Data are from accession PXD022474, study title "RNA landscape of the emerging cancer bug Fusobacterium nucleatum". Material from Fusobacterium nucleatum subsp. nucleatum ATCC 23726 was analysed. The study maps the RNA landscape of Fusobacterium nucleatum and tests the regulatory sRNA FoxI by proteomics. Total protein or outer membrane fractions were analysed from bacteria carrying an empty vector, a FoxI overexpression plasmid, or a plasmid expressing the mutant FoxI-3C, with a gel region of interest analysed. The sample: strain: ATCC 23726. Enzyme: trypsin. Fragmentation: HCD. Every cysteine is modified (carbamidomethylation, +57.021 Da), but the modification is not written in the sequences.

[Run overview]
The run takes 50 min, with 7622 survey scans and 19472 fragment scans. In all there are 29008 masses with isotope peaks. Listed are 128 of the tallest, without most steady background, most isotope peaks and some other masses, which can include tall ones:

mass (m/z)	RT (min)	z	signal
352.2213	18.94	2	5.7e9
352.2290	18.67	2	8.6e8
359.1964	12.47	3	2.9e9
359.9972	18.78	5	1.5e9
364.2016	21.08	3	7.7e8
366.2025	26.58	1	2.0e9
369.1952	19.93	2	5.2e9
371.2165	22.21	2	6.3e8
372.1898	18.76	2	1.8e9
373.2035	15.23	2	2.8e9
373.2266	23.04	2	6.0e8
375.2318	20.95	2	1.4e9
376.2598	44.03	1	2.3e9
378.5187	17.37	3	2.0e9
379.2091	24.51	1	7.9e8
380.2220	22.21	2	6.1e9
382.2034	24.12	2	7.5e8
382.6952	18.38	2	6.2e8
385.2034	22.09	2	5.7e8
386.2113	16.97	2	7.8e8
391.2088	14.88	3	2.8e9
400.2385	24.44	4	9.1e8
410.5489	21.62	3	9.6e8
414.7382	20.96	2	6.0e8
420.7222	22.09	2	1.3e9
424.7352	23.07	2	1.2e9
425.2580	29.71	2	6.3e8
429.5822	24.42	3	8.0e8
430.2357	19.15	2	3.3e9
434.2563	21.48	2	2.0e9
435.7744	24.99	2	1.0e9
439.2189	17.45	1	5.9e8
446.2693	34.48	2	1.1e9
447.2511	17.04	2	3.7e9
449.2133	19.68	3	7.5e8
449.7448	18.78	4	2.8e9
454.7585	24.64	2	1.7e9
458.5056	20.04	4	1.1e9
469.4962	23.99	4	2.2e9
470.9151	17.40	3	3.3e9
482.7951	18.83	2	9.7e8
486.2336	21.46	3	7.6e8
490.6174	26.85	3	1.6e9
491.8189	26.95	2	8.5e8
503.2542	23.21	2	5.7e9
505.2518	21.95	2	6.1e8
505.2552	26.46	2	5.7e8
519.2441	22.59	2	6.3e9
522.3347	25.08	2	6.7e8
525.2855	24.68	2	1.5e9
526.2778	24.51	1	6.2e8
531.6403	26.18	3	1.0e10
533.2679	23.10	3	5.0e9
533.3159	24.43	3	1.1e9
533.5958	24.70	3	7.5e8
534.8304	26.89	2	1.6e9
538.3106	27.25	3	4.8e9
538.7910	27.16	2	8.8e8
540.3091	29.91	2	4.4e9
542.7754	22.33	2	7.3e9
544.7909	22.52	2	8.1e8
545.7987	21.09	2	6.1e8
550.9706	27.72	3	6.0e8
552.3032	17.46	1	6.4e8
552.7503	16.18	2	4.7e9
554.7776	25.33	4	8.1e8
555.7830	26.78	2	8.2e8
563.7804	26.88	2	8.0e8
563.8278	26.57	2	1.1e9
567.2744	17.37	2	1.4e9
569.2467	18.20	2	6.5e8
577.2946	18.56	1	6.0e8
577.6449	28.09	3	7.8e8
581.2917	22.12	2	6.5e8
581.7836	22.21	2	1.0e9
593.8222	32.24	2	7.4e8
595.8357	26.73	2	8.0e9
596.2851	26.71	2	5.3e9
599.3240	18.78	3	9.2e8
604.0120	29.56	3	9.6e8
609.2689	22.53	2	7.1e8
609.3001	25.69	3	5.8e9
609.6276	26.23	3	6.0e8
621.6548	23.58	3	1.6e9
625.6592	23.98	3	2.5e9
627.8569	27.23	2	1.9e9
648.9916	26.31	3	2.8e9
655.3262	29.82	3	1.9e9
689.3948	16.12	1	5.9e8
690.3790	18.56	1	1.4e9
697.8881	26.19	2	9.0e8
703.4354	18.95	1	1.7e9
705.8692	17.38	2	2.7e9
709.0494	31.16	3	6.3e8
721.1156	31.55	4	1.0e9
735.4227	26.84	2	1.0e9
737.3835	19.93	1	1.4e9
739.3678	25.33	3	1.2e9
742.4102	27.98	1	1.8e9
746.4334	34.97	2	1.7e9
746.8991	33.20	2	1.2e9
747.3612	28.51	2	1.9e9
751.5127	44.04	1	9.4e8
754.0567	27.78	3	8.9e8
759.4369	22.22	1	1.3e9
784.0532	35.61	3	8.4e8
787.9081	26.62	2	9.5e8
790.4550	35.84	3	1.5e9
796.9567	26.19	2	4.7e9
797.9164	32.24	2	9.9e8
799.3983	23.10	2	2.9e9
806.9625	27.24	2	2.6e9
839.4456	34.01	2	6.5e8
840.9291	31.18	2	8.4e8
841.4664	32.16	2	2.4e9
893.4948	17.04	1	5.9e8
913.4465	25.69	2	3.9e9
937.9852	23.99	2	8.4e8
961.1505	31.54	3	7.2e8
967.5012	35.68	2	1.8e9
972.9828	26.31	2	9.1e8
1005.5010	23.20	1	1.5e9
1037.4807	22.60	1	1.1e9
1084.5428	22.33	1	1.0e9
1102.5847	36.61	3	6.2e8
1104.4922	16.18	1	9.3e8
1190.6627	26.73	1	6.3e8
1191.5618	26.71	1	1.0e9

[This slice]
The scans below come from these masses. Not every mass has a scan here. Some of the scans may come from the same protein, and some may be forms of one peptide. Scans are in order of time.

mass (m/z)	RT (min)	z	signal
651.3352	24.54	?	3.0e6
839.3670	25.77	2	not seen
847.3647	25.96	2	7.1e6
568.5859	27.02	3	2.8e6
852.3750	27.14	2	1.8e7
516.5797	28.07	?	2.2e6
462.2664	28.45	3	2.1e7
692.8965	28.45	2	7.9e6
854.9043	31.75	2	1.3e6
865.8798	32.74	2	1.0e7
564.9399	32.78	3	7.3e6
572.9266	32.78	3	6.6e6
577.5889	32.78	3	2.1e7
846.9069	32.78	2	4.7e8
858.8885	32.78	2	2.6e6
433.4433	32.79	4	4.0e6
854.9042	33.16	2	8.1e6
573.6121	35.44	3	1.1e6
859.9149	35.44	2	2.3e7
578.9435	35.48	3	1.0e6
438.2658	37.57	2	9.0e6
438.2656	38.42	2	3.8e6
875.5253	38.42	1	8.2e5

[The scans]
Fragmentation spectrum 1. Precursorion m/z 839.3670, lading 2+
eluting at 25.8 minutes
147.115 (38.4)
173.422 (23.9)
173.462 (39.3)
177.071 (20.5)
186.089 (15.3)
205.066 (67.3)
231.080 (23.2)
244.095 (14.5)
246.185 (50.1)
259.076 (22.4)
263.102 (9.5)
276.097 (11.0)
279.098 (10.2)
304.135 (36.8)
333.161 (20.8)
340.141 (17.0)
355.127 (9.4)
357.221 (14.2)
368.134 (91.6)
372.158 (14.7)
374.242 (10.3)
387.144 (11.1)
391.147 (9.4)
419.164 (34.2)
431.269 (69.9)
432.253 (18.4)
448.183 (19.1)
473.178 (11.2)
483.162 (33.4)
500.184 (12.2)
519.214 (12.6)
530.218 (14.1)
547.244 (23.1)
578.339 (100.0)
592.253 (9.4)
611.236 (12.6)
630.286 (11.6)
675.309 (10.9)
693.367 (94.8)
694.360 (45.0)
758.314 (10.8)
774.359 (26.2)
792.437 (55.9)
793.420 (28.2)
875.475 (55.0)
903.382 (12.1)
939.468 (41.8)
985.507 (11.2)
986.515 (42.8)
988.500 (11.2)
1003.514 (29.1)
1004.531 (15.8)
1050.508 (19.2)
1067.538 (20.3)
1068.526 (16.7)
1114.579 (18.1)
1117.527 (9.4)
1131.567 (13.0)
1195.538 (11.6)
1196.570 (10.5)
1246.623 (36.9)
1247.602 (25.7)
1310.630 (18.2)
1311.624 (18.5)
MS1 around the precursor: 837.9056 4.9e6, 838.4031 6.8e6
Annotation:
* 147.115 = y1+
* 177.071 = a2+
* 186.089 = int GQ
* 205.066 = b2+
* 244.095 = int DQ
* 246.185 = y2+
* 304.135 = b3-CH4SO+
* 333.161 = int FGQ
* 340.141 = a3+
* 357.221 = y3-NH3+
* 368.134 = b3+
* 372.158 = int DQQ
* 374.242 = y3+
* 419.164 = b4-CH4SO+
* 431.269 = y4+
* 483.162 = b4+
* 578.339 = y5+
* 693.367 = y6+
* 792.437 = y7+
* 875.475 = y8-CH4SO+
* 939.468 = y8+
* 1050.508 = y9-NH3+
* 1067.538 = y9+
* 1246.623 = y11-CH4SO+
* 1310.630 = y11+
* 1311.624 = y11+ iso1
Putative peptide: M[Oxidation]GYDQQM[Oxidation]VDFGQVK, very strong, 99%
Protein: 2-hydroxyglutaryl-CoA dehydratase D-component (hgdB, D5RC19)

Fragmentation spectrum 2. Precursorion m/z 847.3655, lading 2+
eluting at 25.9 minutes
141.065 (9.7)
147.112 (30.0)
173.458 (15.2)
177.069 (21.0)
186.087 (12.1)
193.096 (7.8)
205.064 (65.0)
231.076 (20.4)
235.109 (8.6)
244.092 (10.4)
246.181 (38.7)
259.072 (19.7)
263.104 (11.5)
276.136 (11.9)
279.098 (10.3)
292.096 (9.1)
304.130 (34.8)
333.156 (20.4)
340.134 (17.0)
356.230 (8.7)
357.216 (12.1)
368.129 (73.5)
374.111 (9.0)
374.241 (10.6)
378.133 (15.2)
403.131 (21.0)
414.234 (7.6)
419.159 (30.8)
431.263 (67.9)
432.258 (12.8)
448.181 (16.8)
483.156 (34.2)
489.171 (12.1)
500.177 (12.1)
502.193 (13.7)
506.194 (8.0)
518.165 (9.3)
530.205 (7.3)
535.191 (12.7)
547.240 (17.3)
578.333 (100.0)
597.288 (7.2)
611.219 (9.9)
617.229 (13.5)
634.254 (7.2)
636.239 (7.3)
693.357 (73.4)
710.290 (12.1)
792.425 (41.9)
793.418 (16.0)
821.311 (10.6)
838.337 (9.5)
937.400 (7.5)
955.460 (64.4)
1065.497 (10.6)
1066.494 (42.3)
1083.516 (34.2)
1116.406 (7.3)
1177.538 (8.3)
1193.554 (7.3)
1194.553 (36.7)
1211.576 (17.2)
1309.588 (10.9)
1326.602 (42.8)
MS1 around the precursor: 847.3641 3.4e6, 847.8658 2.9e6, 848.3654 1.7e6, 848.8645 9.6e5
Compared with scan 1, this peptide measures about 16.00 Da heavier. The peaks in common include that scan's b4+, y1+, y2+, y3+, y4+, y5+, y6+ and y7+. Shifted by that mass: scan 1's y8+ to 955.460, y9+ to 1083.516, y11+ to 1326.602.
Annotation:
* 141.065 = b2-CH4SO+
* 147.112 = y1+
* 177.069 = a2+
* 186.087 = int GQ
* 205.064 = b2+
* 235.109 = int DF-CO
* 244.092 = int DQ
* 246.181 = y2+
* 263.104 = int DF
* 279.098 = int YD
* 292.096 = int QM[Dioxidation]
* 304.130 = b3-CH4SO+
* 333.156 = int FGQ
* 340.134 = a3+
* 356.230 = y3-H2O+
* 357.216 = y3-NH3+
* 368.129 = b3+
* 374.241 = y3+
* 378.133 = int M[Dioxidation]VD
* 414.234 = y4-NH3+
* 419.159 = b4-CH4SO+
* 431.263 = y4+
* 448.181 = int DFGQ
* 483.156 = b4+
* 506.194 = int QM[Dioxidation]VD
* 578.333 = y5+
* 597.288 = y10-H2O++
* 611.219 = b5+
* 693.357 = y6+
* 792.425 = y7+
* 955.460 = y8+
* 1065.497 = y9-H2O+
* 1066.494 = y9-NH3+
* 1083.516 = y9+
* 1116.406 = b9+
* 1193.554 = y10-H2O+
* 1194.553 = y10-NH3+
* 1211.576 = y10+
* 1309.588 = y11-NH3+
* 1326.602 = y11+
Putative peptide: M[Oxidation]GYDQQM[Dioxidation]VDFGQVK, strong, 90%
Protein: 2-hydroxyglutaryl-CoA dehydratase D-component (hgdB, D5RC19)

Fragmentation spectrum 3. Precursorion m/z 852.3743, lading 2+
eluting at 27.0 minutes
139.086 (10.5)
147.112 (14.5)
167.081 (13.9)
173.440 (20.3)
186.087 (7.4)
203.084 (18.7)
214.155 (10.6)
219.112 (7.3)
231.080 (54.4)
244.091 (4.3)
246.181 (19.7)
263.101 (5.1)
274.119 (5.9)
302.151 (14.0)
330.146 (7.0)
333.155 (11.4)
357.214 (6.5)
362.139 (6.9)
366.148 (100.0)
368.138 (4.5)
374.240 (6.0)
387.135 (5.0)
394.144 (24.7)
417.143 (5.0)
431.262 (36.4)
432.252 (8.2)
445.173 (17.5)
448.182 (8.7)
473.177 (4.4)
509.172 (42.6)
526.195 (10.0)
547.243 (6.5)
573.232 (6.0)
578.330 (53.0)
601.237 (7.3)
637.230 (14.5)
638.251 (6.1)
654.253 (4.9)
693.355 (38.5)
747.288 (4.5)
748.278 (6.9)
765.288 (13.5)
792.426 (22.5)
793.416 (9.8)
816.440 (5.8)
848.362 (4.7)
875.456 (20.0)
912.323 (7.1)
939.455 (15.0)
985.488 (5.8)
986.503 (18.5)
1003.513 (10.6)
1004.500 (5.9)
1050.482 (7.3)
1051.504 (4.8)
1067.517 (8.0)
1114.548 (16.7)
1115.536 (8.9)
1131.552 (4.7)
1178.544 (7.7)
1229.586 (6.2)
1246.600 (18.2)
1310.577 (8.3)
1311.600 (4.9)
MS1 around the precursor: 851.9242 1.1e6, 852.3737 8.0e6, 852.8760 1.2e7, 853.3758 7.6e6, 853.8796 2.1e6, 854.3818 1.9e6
Relative to scan 1, this peptide measures about 26.01 Da heavier. Recurring here: that scan's y2+, y3+, y4+, y5+, y6+, y7+, y8+ and y9+. Moved by the same mass: scan 1's b2+ to 231.080, b3+ to 394.144, b4+ to 509.172.
Annotation:
* 147.112 = y1+
* 186.087 = int GQ
* 203.084 = a2+
* 231.080 = b2+
* 244.091 = int DQ
* 246.181 = y2+
* 263.101 = int DF
* 333.155 = int FGQ
* 357.214 = y3-NH3+
* 362.139 = int M[Oxidation]VD
* 366.148 = a3+
* 374.240 = y3+
* 394.144 = b3+
* 431.262 = y4+
* 448.182 = int DFGQ
* 509.172 = b4+
* 578.330 = y5+
* 637.230 = b5+
* 693.355 = y6+
* 765.288 = b6+
* 792.426 = y7+
* 912.323 = b7+
* 939.455 = y8+
* 1067.517 = y9+
* 1178.544 = y10-NH3+
* 1246.600 = y11-CH4SO+
Putative peptide: [Acetyl]-MGYDQQM[Oxidation]VDFGQVK, strong, 90%
Protein: 2-hydroxyglutaryl-CoA dehydratase D-component (hgdB, D5RC19)

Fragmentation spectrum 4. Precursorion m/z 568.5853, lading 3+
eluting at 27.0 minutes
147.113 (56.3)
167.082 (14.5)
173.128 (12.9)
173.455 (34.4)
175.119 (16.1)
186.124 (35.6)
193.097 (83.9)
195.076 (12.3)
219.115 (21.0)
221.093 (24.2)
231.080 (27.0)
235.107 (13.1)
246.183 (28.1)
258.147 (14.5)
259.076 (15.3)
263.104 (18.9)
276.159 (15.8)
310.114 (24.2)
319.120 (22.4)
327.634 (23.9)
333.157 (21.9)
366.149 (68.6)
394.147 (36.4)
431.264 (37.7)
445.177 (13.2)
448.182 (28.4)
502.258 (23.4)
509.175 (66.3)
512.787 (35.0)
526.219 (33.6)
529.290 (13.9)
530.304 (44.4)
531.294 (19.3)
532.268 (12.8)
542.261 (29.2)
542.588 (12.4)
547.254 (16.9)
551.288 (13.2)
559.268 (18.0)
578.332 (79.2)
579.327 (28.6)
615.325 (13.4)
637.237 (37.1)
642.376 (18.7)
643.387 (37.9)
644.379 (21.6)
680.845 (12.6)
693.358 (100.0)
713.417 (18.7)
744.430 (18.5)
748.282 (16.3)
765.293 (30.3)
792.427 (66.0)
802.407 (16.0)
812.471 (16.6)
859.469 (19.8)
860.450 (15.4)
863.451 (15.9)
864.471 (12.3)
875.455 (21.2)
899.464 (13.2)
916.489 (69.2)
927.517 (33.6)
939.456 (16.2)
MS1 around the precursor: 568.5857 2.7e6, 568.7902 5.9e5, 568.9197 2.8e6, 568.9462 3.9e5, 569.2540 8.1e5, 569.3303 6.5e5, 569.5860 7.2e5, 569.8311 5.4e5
Same neutral mass as scan 3, in a different charge state and at about the same time. Shared peaks include that scan's b6+, y1+, y2+, y4+, y5+, y6+, y7+ and y8+.
Annotation:
* 147.113 = y1+
* 231.080 = b2+
* 246.183 = y2+
* 333.157 = int FGQ
* 366.149 = a3+
* 394.147 = b3+
* 431.264 = y4+
* 448.182 = int DFGQ
* 509.175 = b4+
* 547.254 = p-CH4SO+++
* 578.332 = y5+
* 637.237 = b5+
* 693.358 = y6+
* 765.293 = b6+
* 792.427 = y7+
* 939.456 = y8+
Putative peptide: [Acetyl]-MGYDQQM[Oxidation]VDFGQVK, strong, 90%
Protein: 2-hydroxyglutaryl-CoA dehydratase D-component (hgdB, D5RC19)

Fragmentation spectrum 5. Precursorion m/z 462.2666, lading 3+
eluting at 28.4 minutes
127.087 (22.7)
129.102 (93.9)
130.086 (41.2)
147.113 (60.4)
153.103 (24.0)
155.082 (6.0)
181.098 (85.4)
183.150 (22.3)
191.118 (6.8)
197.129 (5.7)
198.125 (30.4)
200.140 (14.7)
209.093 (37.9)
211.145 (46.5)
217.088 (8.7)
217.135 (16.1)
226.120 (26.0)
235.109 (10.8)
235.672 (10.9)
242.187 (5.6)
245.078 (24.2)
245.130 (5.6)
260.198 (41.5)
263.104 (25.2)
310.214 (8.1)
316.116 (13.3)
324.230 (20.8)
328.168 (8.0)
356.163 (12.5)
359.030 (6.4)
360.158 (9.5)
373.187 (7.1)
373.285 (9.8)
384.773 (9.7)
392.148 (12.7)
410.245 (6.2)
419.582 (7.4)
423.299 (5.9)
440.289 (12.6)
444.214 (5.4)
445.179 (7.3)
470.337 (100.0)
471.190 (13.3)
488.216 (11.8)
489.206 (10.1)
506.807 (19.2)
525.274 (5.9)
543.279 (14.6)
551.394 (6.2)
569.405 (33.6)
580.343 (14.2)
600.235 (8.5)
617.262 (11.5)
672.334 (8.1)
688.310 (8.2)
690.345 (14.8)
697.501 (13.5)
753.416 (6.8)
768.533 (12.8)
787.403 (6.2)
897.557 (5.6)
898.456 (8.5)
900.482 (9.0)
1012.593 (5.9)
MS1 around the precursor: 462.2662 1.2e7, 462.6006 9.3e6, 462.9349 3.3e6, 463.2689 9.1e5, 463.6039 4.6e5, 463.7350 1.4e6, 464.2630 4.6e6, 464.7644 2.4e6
Annotation:
* 127.087 = a1+
* 129.102 = y1-H2O+
* 130.086 = y1-NH3+
* 147.113 = y1+
* 155.082 = b1+
* 183.150 = int PL-CO
* 197.129 = int VP
* 198.125 = a2+
* 200.140 = int AK
* 209.093 = b2-NH3+
* 211.145 = int PL
* 226.120 = b2+
* 235.109 = int FD-CO
* 235.672 = y4++
* 242.187 = y2-H2O+
* 245.078 = int DE
* 260.198 = y2+
* 263.104 = int FD
* 310.214 = int VPL
* 316.116 = int DEA
* 324.230 = int PLI
* 356.163 = b3-NH3+
* 373.187 = b3+
* 373.285 = y3+
* 384.773 = y7++
* 392.148 = int FDE
* 423.299 = int VPLI
* 440.289 = y8-H2O++
* 444.214 = int DEAK
* 470.337 = y4+
* 471.190 = b4-NH3+
* 488.216 = b4+
* 506.807 = y9++
* 569.405 = y5+
* 580.343 = y10++
* 600.235 = b5-NH3+
* 617.262 = b5+
* 697.501 = y6+
* 768.533 = y7+
Putative peptide: [Delta:H(2)C(2)]-QAFDEAKVPLIK, strong, 85% or something unlisted, very weak, 15%
Protein: 2-hydroxyglutaryl-CoA dehydratase D-component (hgdB, D5RC19)

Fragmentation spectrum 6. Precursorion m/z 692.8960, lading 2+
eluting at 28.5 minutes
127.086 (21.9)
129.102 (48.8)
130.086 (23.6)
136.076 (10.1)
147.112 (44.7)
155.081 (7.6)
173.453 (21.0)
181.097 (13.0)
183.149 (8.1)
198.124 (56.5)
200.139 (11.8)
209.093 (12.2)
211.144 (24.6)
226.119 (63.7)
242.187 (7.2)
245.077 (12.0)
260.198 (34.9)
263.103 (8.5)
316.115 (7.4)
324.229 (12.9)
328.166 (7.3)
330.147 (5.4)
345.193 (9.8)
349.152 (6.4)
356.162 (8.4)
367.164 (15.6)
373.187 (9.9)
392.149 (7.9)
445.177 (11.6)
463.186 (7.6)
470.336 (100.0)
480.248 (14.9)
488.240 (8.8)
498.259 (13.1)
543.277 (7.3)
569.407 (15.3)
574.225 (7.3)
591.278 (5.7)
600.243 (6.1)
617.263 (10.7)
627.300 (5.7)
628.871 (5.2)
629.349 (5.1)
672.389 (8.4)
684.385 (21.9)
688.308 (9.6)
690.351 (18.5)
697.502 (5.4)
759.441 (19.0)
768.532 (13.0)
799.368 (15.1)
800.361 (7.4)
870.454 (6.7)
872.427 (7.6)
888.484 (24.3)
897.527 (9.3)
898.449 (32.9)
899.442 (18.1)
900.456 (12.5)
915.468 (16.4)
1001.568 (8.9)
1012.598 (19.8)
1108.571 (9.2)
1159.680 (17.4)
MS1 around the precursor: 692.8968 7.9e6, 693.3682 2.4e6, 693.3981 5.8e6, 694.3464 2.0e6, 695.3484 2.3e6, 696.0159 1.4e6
The same neutral mass as scan 5, at another charge and at about the same time. The peaks in common include scan 5's b3+, b5+, y1+, y2+, y4+, y5+, y6+ and y7+.
Annotation:
* 127.086 = a1+
* 129.102 = y1-H2O+
* 130.086 = y1-NH3+
* 147.112 = y1+
* 155.081 = b1+
* 183.149 = int PL-CO
* 198.124 = a2+
* 200.139 = int AK
* 209.093 = b2-NH3+
* 211.144 = int PL
* 226.119 = b2+
* 242.187 = y2-H2O+
* 245.077 = int DE
* 260.198 = y2+
* 263.103 = int FD
* 316.115 = int DEA
* 324.229 = int PLI
* 345.193 = a3+
* 356.162 = b3-NH3+
* 373.187 = b3+
* 392.149 = int FDE
* 463.186 = int AFDE
* 470.336 = y4+
* 569.407 = y5+
* 617.263 = b5+
* 684.385 = p-NH3++
* 697.502 = y6+
* 768.532 = y7+
* 799.368 = b7-NH3+
* 915.468 = b8+
* 1012.598 = y9+
* 1108.571 = b10-NH3+
* 1159.680 = y10+
Putative peptide: [Delta:H(2)C(2)]-QAFDEAKVPLIK, moderate, 80% or something unlisted, very weak, 20%
Protein: 2-hydroxyglutaryl-CoA dehydratase D-component (hgdB, D5RC19), if the peptide is right

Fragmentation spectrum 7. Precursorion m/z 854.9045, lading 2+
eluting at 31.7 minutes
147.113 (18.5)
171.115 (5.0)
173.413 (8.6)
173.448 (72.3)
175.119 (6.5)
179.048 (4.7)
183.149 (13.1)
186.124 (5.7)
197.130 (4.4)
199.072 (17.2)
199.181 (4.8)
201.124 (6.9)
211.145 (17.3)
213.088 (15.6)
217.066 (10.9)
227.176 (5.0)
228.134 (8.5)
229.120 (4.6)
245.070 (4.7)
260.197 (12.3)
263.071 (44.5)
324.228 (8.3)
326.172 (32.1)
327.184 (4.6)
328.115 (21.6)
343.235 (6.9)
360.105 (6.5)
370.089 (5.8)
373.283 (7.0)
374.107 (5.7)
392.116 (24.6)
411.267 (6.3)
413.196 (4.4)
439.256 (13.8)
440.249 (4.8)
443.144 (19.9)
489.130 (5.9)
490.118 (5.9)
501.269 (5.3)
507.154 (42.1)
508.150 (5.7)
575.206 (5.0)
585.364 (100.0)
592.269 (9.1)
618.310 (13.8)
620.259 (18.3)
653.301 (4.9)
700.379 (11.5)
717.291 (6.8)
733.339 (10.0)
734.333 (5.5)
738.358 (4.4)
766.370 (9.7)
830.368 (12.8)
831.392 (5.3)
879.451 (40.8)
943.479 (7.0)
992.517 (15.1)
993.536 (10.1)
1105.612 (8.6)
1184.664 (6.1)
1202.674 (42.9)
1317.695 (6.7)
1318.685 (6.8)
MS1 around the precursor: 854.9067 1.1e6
Annotation: -
Putative peptide: no reliable match

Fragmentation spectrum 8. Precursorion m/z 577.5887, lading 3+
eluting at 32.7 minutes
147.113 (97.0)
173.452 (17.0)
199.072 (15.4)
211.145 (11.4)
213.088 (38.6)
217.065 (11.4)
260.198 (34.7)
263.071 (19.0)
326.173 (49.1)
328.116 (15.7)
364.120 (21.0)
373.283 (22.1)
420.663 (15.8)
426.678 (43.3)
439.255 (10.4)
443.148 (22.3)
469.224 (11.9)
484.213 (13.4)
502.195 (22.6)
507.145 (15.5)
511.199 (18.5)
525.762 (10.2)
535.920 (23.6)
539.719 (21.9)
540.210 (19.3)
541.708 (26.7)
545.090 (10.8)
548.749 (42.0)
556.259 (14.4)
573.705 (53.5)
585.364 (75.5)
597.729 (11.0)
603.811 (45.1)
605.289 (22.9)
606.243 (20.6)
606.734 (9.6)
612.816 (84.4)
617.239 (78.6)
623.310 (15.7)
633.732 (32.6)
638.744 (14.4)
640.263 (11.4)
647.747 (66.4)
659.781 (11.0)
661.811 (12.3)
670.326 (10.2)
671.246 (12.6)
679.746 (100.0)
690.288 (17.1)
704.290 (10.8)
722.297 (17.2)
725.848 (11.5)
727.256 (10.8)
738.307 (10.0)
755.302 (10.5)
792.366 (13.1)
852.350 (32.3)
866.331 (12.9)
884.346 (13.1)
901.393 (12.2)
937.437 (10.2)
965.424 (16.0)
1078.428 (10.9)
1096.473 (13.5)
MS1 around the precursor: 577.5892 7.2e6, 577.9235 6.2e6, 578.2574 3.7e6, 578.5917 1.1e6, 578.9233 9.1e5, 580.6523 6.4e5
Annotation:
* 147.113 = y1+
* 199.072 = b2-CH4SO+
* 260.198 = y2+
* 263.071 = b2+
* 326.173 = int DPL
* 328.116 = b3-CH4SO+
* 364.120 = a3+
* 373.283 = y3+
* 439.255 = int DPLL
* 507.145 = b4+
* 556.259 = p-CH4SO+++
* 585.364 = y5+
* 603.811 = y10-H2O++
* 612.816 = y10++
* 640.263 = int PLLYD[Cation:Ca]
* 661.811 = y11-NH3++
* 670.326 = y11++
* 725.848 = y12-H2O++
* 792.366 = y13++
* 901.393 = y7+
Putative peptide: M[Oxidation]DEDPLLYDPDIIK plus a calcium ion in place of two protons (+37.947 Da), site not determined, strong, 90%
Protein: 2-hydroxyglutaryl-CoA dehydratase D-component (hgdB, D5RC19)

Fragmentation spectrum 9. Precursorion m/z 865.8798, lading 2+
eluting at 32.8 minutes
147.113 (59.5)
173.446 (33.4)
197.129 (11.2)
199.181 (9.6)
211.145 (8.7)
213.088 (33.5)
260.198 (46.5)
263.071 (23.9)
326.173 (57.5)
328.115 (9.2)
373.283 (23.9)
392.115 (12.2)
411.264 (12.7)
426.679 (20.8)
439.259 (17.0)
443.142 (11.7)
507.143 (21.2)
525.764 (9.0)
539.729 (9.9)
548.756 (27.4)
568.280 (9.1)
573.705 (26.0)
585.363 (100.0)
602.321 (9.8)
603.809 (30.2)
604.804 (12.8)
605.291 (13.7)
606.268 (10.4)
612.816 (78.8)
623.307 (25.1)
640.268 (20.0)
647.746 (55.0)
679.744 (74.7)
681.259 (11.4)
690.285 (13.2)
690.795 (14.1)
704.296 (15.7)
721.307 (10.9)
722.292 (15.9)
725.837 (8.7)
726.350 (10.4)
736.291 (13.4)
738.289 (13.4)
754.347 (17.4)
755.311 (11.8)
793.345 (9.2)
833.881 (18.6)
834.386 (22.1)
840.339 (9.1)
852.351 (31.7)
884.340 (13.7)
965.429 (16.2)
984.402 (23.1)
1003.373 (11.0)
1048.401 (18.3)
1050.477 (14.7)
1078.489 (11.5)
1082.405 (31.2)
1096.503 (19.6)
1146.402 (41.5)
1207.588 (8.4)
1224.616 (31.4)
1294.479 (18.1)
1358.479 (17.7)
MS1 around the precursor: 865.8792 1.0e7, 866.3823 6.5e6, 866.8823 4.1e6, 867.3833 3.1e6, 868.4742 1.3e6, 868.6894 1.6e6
The same neutral mass as scan 8, at another charge and at about the same time. The peaks in common include that scan's b2+, b4+, y1+, y2+, y3+, y5+ and y10++.
Annotation:
* 147.113 = y1+
* 260.198 = y2+
* 263.071 = b2+
* 326.173 = int DPL
* 328.115 = b3-CH4SO+
* 373.283 = y3+
* 392.115 = b3+
* 439.259 = int DPLL
* 443.142 = b4-CH4SO+
* 507.143 = b4+
* 585.363 = y5+
* 603.809 = y10-H2O++
* 612.816 = y10++
* 640.268 = int PLLYD[Cation:Ca]
* 721.307 = y6-NH3+
* 833.881 = p-CH4SO++
* 834.386 = p-CH4SO++ iso1
* 1082.405 = b9-CH4SO+
* 1146.402 = b9+
* 1207.588 = y10-NH3+
* 1224.616 = y10+
* 1294.479 = b11-CH4SO+
* 1358.479 = b11+
Putative peptide: M[Oxidation]DEDPLLYDPDIIK and a calcium ion in place of two protons (+37.947 Da), position not fixed by the fragments, strong, 90%
Protein: 2-hydroxyglutaryl-CoA dehydratase D-component (hgdB, D5RC19)

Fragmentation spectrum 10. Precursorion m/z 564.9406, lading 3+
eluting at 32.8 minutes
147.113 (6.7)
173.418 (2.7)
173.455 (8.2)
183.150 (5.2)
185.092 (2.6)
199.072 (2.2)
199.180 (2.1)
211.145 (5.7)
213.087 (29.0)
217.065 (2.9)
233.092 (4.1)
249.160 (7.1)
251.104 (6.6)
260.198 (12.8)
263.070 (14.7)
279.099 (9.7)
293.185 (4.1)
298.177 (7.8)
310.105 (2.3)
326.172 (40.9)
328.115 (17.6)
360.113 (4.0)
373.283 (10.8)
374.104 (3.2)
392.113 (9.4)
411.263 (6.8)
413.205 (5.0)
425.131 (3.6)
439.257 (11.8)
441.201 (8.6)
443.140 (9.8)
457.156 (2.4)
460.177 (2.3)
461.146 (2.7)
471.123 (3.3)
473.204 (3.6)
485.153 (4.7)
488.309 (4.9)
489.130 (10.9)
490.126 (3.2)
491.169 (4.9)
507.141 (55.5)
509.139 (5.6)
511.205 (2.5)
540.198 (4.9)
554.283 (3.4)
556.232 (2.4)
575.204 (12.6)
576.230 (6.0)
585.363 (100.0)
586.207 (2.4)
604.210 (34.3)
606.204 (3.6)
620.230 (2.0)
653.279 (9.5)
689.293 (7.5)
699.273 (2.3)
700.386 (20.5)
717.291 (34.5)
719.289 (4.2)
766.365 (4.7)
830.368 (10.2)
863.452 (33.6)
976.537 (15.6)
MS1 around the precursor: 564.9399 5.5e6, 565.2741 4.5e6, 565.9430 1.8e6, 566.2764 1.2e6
Relative to scan 8, the neutral mass is about 37.94 Da lighter. The peaks in common include scan 8's b2+, b4+, y1+, y2+, y3+ and y5+. Shifted by that mass: scan 8's y7+ to 863.452.
Annotation:
* 147.113 = y1+
* 183.150 = int PL-CO
* 185.092 = int DP-CO
* 199.072 = b2-CH4SO+
* 211.145 = int PL
* 213.087 = int DP
* 251.104 = int YD-CO
* 260.198 = y2+
* 263.070 = b2+
* 279.099 = int YD
* 293.185 = y5++
* 326.172 = int DPL
* 328.115 = b3-CH4SO+
* 373.283 = y3+
* 374.104 = b3-H2O+
* 392.113 = b3+
* 439.257 = int DPLL
* 441.201 = int DPDI
* 443.140 = b4-CH4SO+
* 457.156 = int DEDP
* 488.309 = y4+
* 489.130 = b4-H2O+
* 507.141 = b4+
* 540.198 = b5-CH4SO+
* 585.363 = y5+
* 653.279 = b6-CH4SO+
* 699.273 = b6-H2O+
* 700.386 = y6+
* 766.365 = b7-CH4SO+
* 830.368 = b7+
* 863.452 = y7+
* 976.537 = y8+
Putative peptide: M[Oxidation]DEDPLLYDPDIIK, very strong, 99%
Protein: 2-hydroxyglutaryl-CoA dehydratase D-component (hgdB, D5RC19)

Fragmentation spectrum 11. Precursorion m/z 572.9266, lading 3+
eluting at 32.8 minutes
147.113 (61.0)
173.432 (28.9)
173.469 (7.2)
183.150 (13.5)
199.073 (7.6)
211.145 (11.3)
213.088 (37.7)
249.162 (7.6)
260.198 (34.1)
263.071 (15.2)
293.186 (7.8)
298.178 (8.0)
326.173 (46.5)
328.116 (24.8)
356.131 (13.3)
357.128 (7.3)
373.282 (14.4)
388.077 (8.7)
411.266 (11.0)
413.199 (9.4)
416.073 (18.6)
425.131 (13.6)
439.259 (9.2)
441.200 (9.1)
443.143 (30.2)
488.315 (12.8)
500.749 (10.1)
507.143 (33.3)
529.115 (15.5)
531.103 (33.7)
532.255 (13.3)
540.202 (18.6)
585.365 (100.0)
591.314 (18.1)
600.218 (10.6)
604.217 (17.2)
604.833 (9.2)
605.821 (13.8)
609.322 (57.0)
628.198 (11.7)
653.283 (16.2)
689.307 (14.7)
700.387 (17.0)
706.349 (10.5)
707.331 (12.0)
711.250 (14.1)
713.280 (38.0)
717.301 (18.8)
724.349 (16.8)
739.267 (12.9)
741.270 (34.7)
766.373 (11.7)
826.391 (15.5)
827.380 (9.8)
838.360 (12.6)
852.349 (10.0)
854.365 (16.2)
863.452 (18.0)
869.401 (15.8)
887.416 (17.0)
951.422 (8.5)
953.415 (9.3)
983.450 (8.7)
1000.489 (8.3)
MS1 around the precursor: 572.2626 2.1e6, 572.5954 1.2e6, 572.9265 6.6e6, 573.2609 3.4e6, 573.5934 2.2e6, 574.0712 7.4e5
Compared with scan 10, this peptide measures about 23.96 Da heavier. Shared peaks include that scan's b2+, b4+, y1+, y2+, y3+, y4+, y5+ and y5++. Shifted by that mass: that scan's y6+ to 724.349, y7+ to 887.416, y8+ to 1000.489.
Annotation:
* 147.113 = y1+
* 199.073 = b2-CH4SO+
* 260.198 = y2+
* 263.071 = b2+
* 293.186 = y5++
* 326.173 = int DPL
* 328.116 = b3-CH4SO+
* 373.282 = y3+
* 439.259 = int DPLL
* 443.143 = b4-CH4SO+
* 488.315 = y4+
* 500.749 = y8++
* 507.143 = b4+
* 585.365 = y5+
* 605.821 = y10++
* 653.283 = b6-CH4SO+
* 707.331 = y6-NH3+
* 724.349 = y6+
* 869.401 = y7-H2O+
* 887.416 = y7+
* 1000.489 = y8+
Putative peptide: M[Oxidation]DEDPLLYDPDIIK + an aluminium ion in place of three protons (+23.958 Da) (site open), strong, 90%
Protein: 2-hydroxyglutaryl-CoA dehydratase D-component (hgdB, D5RC19)

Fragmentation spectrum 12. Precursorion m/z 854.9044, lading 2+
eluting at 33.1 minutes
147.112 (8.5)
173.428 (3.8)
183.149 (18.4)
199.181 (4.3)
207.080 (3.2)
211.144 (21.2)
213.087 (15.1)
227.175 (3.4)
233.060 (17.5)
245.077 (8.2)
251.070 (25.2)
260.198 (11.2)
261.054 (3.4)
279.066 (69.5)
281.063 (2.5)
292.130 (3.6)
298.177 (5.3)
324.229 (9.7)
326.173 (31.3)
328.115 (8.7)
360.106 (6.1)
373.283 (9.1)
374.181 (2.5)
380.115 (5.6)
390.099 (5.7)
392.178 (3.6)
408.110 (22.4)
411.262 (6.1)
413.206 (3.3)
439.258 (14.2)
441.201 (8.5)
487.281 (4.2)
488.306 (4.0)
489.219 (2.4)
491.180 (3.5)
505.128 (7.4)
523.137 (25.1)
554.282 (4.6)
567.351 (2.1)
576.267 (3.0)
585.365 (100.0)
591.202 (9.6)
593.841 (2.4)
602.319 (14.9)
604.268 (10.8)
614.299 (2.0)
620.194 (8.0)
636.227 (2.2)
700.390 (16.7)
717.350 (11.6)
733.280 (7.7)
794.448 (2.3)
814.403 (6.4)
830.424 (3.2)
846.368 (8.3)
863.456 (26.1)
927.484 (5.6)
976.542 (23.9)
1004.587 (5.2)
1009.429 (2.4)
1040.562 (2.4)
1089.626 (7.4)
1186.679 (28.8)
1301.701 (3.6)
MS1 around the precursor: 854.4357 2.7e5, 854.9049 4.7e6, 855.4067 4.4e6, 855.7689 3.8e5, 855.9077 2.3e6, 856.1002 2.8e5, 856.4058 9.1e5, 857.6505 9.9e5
Against scan 10, the neutral mass is about 15.99 Da heavier. The peaks in common include scan 10's y1+, y2+, y3+, y4+, y5+, y6+, y7+ and y8+. Shifted by that mass: scan 10's b2+ to 279.066, b3+ to 408.110, b4+ to 523.137, b7+ to 846.368.
Annotation:
* 147.112 = y1+
* 183.149 = int PL-CO
* 199.181 = int LL-CO
* 211.144 = int PL
* 213.087 = int DP
* 227.175 = int LL
* 245.077 = int DE
* 251.070 = a2+
* 260.198 = y2+
* 261.054 = b2-H2O+
* 279.066 = b2+
* 324.229 = int PLL
* 326.173 = int DPL
* 328.115 = int DPD
* 360.106 = int DED
* 373.283 = y3+
* 380.115 = a3+
* 390.099 = b3-H2O+
* 408.110 = b3+
* 439.258 = int DPLL
* 441.201 = int DPDI
* 488.306 = y4+
* 491.180 = int YDPD
* 505.128 = b4-H2O+
* 523.137 = b4+
* 567.351 = y5-H2O+
* 585.365 = y5+
* 593.841 = y10++
* 602.319 = int PLLYD
* 620.194 = b5+
* 700.390 = y6+
* 733.280 = b6+
* 846.368 = b7+
* 863.456 = y7+
* 976.542 = y8+
* 1009.429 = b8+
* 1089.626 = y9+
* 1186.679 = y10+
* 1301.701 = y11+
Putative peptide: M[Dioxidation]DEDPLLYDPDIIK, strong, 90%
Protein: 2-hydroxyglutaryl-CoA dehydratase D-component (hgdB, D5RC19)

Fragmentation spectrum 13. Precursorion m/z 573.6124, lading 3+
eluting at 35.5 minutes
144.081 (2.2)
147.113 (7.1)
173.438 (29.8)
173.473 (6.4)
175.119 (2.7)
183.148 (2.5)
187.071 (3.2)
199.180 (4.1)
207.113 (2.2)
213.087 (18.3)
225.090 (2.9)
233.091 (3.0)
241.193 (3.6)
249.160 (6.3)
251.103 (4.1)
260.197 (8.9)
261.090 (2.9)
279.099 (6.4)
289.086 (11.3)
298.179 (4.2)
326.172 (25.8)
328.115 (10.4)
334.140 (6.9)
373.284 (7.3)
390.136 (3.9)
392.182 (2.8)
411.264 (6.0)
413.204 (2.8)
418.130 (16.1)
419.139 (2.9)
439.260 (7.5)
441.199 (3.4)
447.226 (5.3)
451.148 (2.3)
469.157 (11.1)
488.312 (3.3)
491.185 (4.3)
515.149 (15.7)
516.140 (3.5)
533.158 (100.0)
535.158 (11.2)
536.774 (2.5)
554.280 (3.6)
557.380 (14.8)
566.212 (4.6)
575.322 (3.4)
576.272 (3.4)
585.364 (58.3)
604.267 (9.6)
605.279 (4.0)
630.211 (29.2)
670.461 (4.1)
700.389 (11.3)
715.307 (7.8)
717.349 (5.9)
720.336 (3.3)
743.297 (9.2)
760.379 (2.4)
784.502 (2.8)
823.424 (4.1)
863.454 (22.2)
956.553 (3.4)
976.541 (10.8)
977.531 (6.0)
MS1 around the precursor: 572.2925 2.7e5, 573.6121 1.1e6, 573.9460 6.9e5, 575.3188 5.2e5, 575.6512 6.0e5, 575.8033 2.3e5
Relative to scan 10, the neutral mass is about 26.02 Da heavier. Shared peaks include scan 10's y1+, y2+, y3+, y4+, y5+, y6+, y7+ and y8+. Moved by the same mass: that scan's b2+ to 289.086, b3+ to 418.130, b4+ to 533.158.
Annotation:
* 147.113 = y1+
* 213.087 = int DP
* 225.090 = b2-CH4SO+
* 251.103 = int YD-CO
* 260.197 = y2+
* 261.090 = a2+
* 279.099 = int YD
* 289.086 = b2+
* 326.172 = int DPL
* 328.115 = int DPD
* 373.284 = y3+
* 390.136 = a3+
* 392.182 = int LYD
* 418.130 = b3+
* 439.260 = int DPLL
* 441.199 = int DPDI
* 469.157 = b4-CH4SO+
* 488.312 = y4+
* 515.149 = b4-H2O+
* 533.158 = b4+
* 566.212 = b5-CH4SO+
* 585.364 = y5+
* 630.211 = b5+
* 700.389 = y6+
* 743.297 = b6+
* 863.454 = y7+
* 976.541 = y8+
Putative peptide: [Delta:H(2)C(2)]-M[Oxidation]DEDPLLYDPDIIK, strong, 90%
Protein: 2-hydroxyglutaryl-CoA dehydratase D-component (hgdB, D5RC19)

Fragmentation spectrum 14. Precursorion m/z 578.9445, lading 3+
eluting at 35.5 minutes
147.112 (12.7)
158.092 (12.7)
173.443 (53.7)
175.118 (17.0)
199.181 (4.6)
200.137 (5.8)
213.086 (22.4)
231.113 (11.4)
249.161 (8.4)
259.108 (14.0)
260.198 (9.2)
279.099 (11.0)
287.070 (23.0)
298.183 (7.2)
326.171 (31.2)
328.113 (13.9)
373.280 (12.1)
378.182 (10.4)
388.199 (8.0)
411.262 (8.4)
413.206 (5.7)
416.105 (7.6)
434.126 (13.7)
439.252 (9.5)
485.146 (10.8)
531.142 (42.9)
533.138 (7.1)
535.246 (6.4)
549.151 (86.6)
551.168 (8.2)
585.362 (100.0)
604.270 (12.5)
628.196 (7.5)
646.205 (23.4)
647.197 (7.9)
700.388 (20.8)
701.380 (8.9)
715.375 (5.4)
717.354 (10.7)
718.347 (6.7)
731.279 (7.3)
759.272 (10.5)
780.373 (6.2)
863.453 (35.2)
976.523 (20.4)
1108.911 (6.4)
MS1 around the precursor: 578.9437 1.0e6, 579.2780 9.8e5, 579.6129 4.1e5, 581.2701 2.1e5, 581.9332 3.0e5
Compared with scan 10, this peptide measures about 42.01 Da heavier. Recurring here: scan 10's y1+, y2+, y3+, y5+, y6+, y7+ and y8+. Moved by the same mass: scan 10's b3+ to 434.126, b4+ to 549.151.
Annotation:
* 147.112 = y1+
* 213.086 = int DP
* 260.198 = y2+
* 279.099 = int YD
* 287.070 = b2-H2O+
* 326.171 = int DPL
* 328.113 = int DPD
* 373.280 = y3+
* 416.105 = b3-H2O+
* 434.126 = b3+
* 531.142 = b4-H2O+
* 549.151 = b4+
* 585.362 = y5+
* 628.196 = b5-H2O+
* 646.205 = b5+
* 700.388 = y6+
* 863.453 = y7+
* 976.523 = y8+
Putative peptide: [Acetyl]-M[Oxidation]DEDPLLYDPDIIK, strong, 90%
Protein: 2-hydroxyglutaryl-CoA dehydratase D-component (hgdB, D5RC19)

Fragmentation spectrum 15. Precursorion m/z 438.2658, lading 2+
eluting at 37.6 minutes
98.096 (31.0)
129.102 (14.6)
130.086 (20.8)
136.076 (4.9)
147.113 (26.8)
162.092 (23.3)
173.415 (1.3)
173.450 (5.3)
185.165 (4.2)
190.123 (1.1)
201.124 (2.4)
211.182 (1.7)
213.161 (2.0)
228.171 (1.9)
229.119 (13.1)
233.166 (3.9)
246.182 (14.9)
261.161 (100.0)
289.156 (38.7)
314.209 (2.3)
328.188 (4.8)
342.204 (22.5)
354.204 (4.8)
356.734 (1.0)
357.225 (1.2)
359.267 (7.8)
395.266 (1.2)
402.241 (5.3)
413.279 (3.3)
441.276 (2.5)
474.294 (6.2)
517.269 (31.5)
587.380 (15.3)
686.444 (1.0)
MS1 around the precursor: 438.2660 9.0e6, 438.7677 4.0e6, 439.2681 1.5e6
Annotation:
* 129.102 = y1-H2O+
* 130.086 = y1-NH3+
* 136.076 = immonium Y
* 147.113 = y1+
* 162.092 = a1+
* 185.165 = int VL-CO
* 201.124 = int LD-CO
* 213.161 = int VL
* 228.171 = y2-H2O+
* 229.119 = int LD
* 246.182 = y2+
* 261.161 = a2+
* 289.156 = b2+
* 328.188 = int VLD
* 342.204 = int LDL
* 359.267 = y3+
* 402.241 = b3+
* 441.276 = int VLDL
* 474.294 = y4+
* 517.269 = b4+
* 587.380 = y5+
* 686.444 = y6+
Putative peptide: [Delta:H(2)C(2)]-YVLDLVK, strong, 85% or something unlisted, very weak, 15%
Protein: 2-hydroxyglutaryl-CoA dehydratase D-component (hgdB, D5RC19)

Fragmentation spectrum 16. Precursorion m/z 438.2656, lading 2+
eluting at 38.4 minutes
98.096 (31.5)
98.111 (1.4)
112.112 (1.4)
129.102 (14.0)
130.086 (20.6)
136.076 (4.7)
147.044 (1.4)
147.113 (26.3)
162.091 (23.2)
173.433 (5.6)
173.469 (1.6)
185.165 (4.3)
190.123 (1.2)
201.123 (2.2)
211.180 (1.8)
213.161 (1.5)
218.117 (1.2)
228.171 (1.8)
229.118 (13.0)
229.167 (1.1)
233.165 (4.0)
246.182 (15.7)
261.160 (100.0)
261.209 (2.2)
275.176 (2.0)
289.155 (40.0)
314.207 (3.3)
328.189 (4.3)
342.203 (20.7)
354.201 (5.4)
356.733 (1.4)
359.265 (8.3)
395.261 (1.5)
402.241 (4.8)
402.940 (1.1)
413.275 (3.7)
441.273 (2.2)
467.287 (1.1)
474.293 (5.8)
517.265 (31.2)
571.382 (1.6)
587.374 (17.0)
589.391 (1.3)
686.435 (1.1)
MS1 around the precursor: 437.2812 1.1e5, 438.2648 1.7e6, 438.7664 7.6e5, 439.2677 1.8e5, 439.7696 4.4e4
The same precursor as scan 15. Shared peaks include that scan's b2+, b3+, b4+, y1+, y2+, y3+, y4+ and y5+.
Annotation:
* 129.102 = y1-H2O+
* 130.086 = y1-NH3+
* 136.076 = immonium Y
* 147.113 = y1+
* 162.091 = a1+
* 185.165 = int VL-CO
* 201.123 = int LD-CO
* 213.161 = int VL
* 228.171 = y2-H2O+
* 229.118 = int LD
* 246.182 = y2+
* 261.160 = a2+
* 289.155 = b2+
* 328.189 = int VLD
* 342.203 = int LDL
* 359.265 = y3+
* 402.241 = b3+
* 441.273 = int VLDL
* 474.293 = y4+
* 517.265 = b4+
* 587.374 = y5+
Putative peptide: [Delta:H(2)C(2)]-YVLDLVK, strong, 85% or something unlisted, very weak, 15%
Protein: 2-hydroxyglutaryl-CoA dehydratase D-component (hgdB, D5RC19)

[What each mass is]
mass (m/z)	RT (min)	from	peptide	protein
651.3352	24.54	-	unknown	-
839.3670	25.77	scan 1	M[Oxidation]GYDQQM[Oxidation]VDFGQVK	hgdB
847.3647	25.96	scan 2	M[Oxidation]GYDQQM[Dioxidation]VDFGQVK	hgdB
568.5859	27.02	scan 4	[Acetyl]-MGYDQQM[Oxidation]VDFGQVK	hgdB
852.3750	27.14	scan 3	[Acetyl]-MGYDQQM[Oxidation]VDFGQVK	hgdB
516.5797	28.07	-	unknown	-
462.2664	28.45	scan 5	[Delta:H(2)C(2)]-QAFDEAKVPLIK	hgdB
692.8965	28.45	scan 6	[Delta:H(2)C(2)]-QAFDEAKVPLIK (uncertain)	hgdB, if the peptide is right
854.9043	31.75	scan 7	unknown	-
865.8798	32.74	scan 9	M[Oxidation]DEDPLLYDPDIIK + a calcium ion in place of two protons (+37.947 Da) (site open)	hgdB
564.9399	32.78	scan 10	M[Oxidation]DEDPLLYDPDIIK	hgdB
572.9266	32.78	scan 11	M[Oxidation]DEDPLLYDPDIIK and an aluminium ion in place of three protons (+23.958 Da), position not fixed by the fragments	hgdB
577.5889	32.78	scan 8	M[Oxidation]DEDPLLYDPDIIK with a calcium ion in place of two protons (+37.947 Da); the site is not settled	hgdB
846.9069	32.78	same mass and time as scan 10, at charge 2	M[Oxidation]DEDPLLYDPDIIK	hgdB
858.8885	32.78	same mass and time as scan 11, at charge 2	M[Oxidation]DEDPLLYDPDIIK + an aluminium ion in place of three protons (+23.958 Da) (site open)	hgdB
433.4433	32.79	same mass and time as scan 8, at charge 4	M[Oxidation]DEDPLLYDPDIIK and a calcium ion in place of two protons (+37.947 Da), position not fixed by the fragments	hgdB
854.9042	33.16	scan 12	M[Dioxidation]DEDPLLYDPDIIK	hgdB
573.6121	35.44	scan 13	[Delta:H(2)C(2)]-M[Oxidation]DEDPLLYDPDIIK	hgdB
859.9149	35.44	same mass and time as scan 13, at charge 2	[Delta:H(2)C(2)]-M[Oxidation]DEDPLLYDPDIIK	hgdB
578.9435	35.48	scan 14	[Acetyl]-M[Oxidation]DEDPLLYDPDIIK	hgdB
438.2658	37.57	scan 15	[Delta:H(2)C(2)]-YVLDLVK	hgdB
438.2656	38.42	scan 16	[Delta:H(2)C(2)]-YVLDLVK	hgdB
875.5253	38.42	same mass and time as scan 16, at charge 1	[Delta:H(2)C(2)]-YVLDLVK	hgdB

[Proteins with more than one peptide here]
- Scans 1, 2, 3, 4, 5, 8, 9, 10, 11, 12, 13, 14, 15 and 16: 4 peptides of 2-hydroxyglutaryl-CoA dehydratase D-component (hgdB, D5RC19). These scans cover residues 292-305, 309-315 and 342-367 of its 382 residues. Scan 6 may belong here too.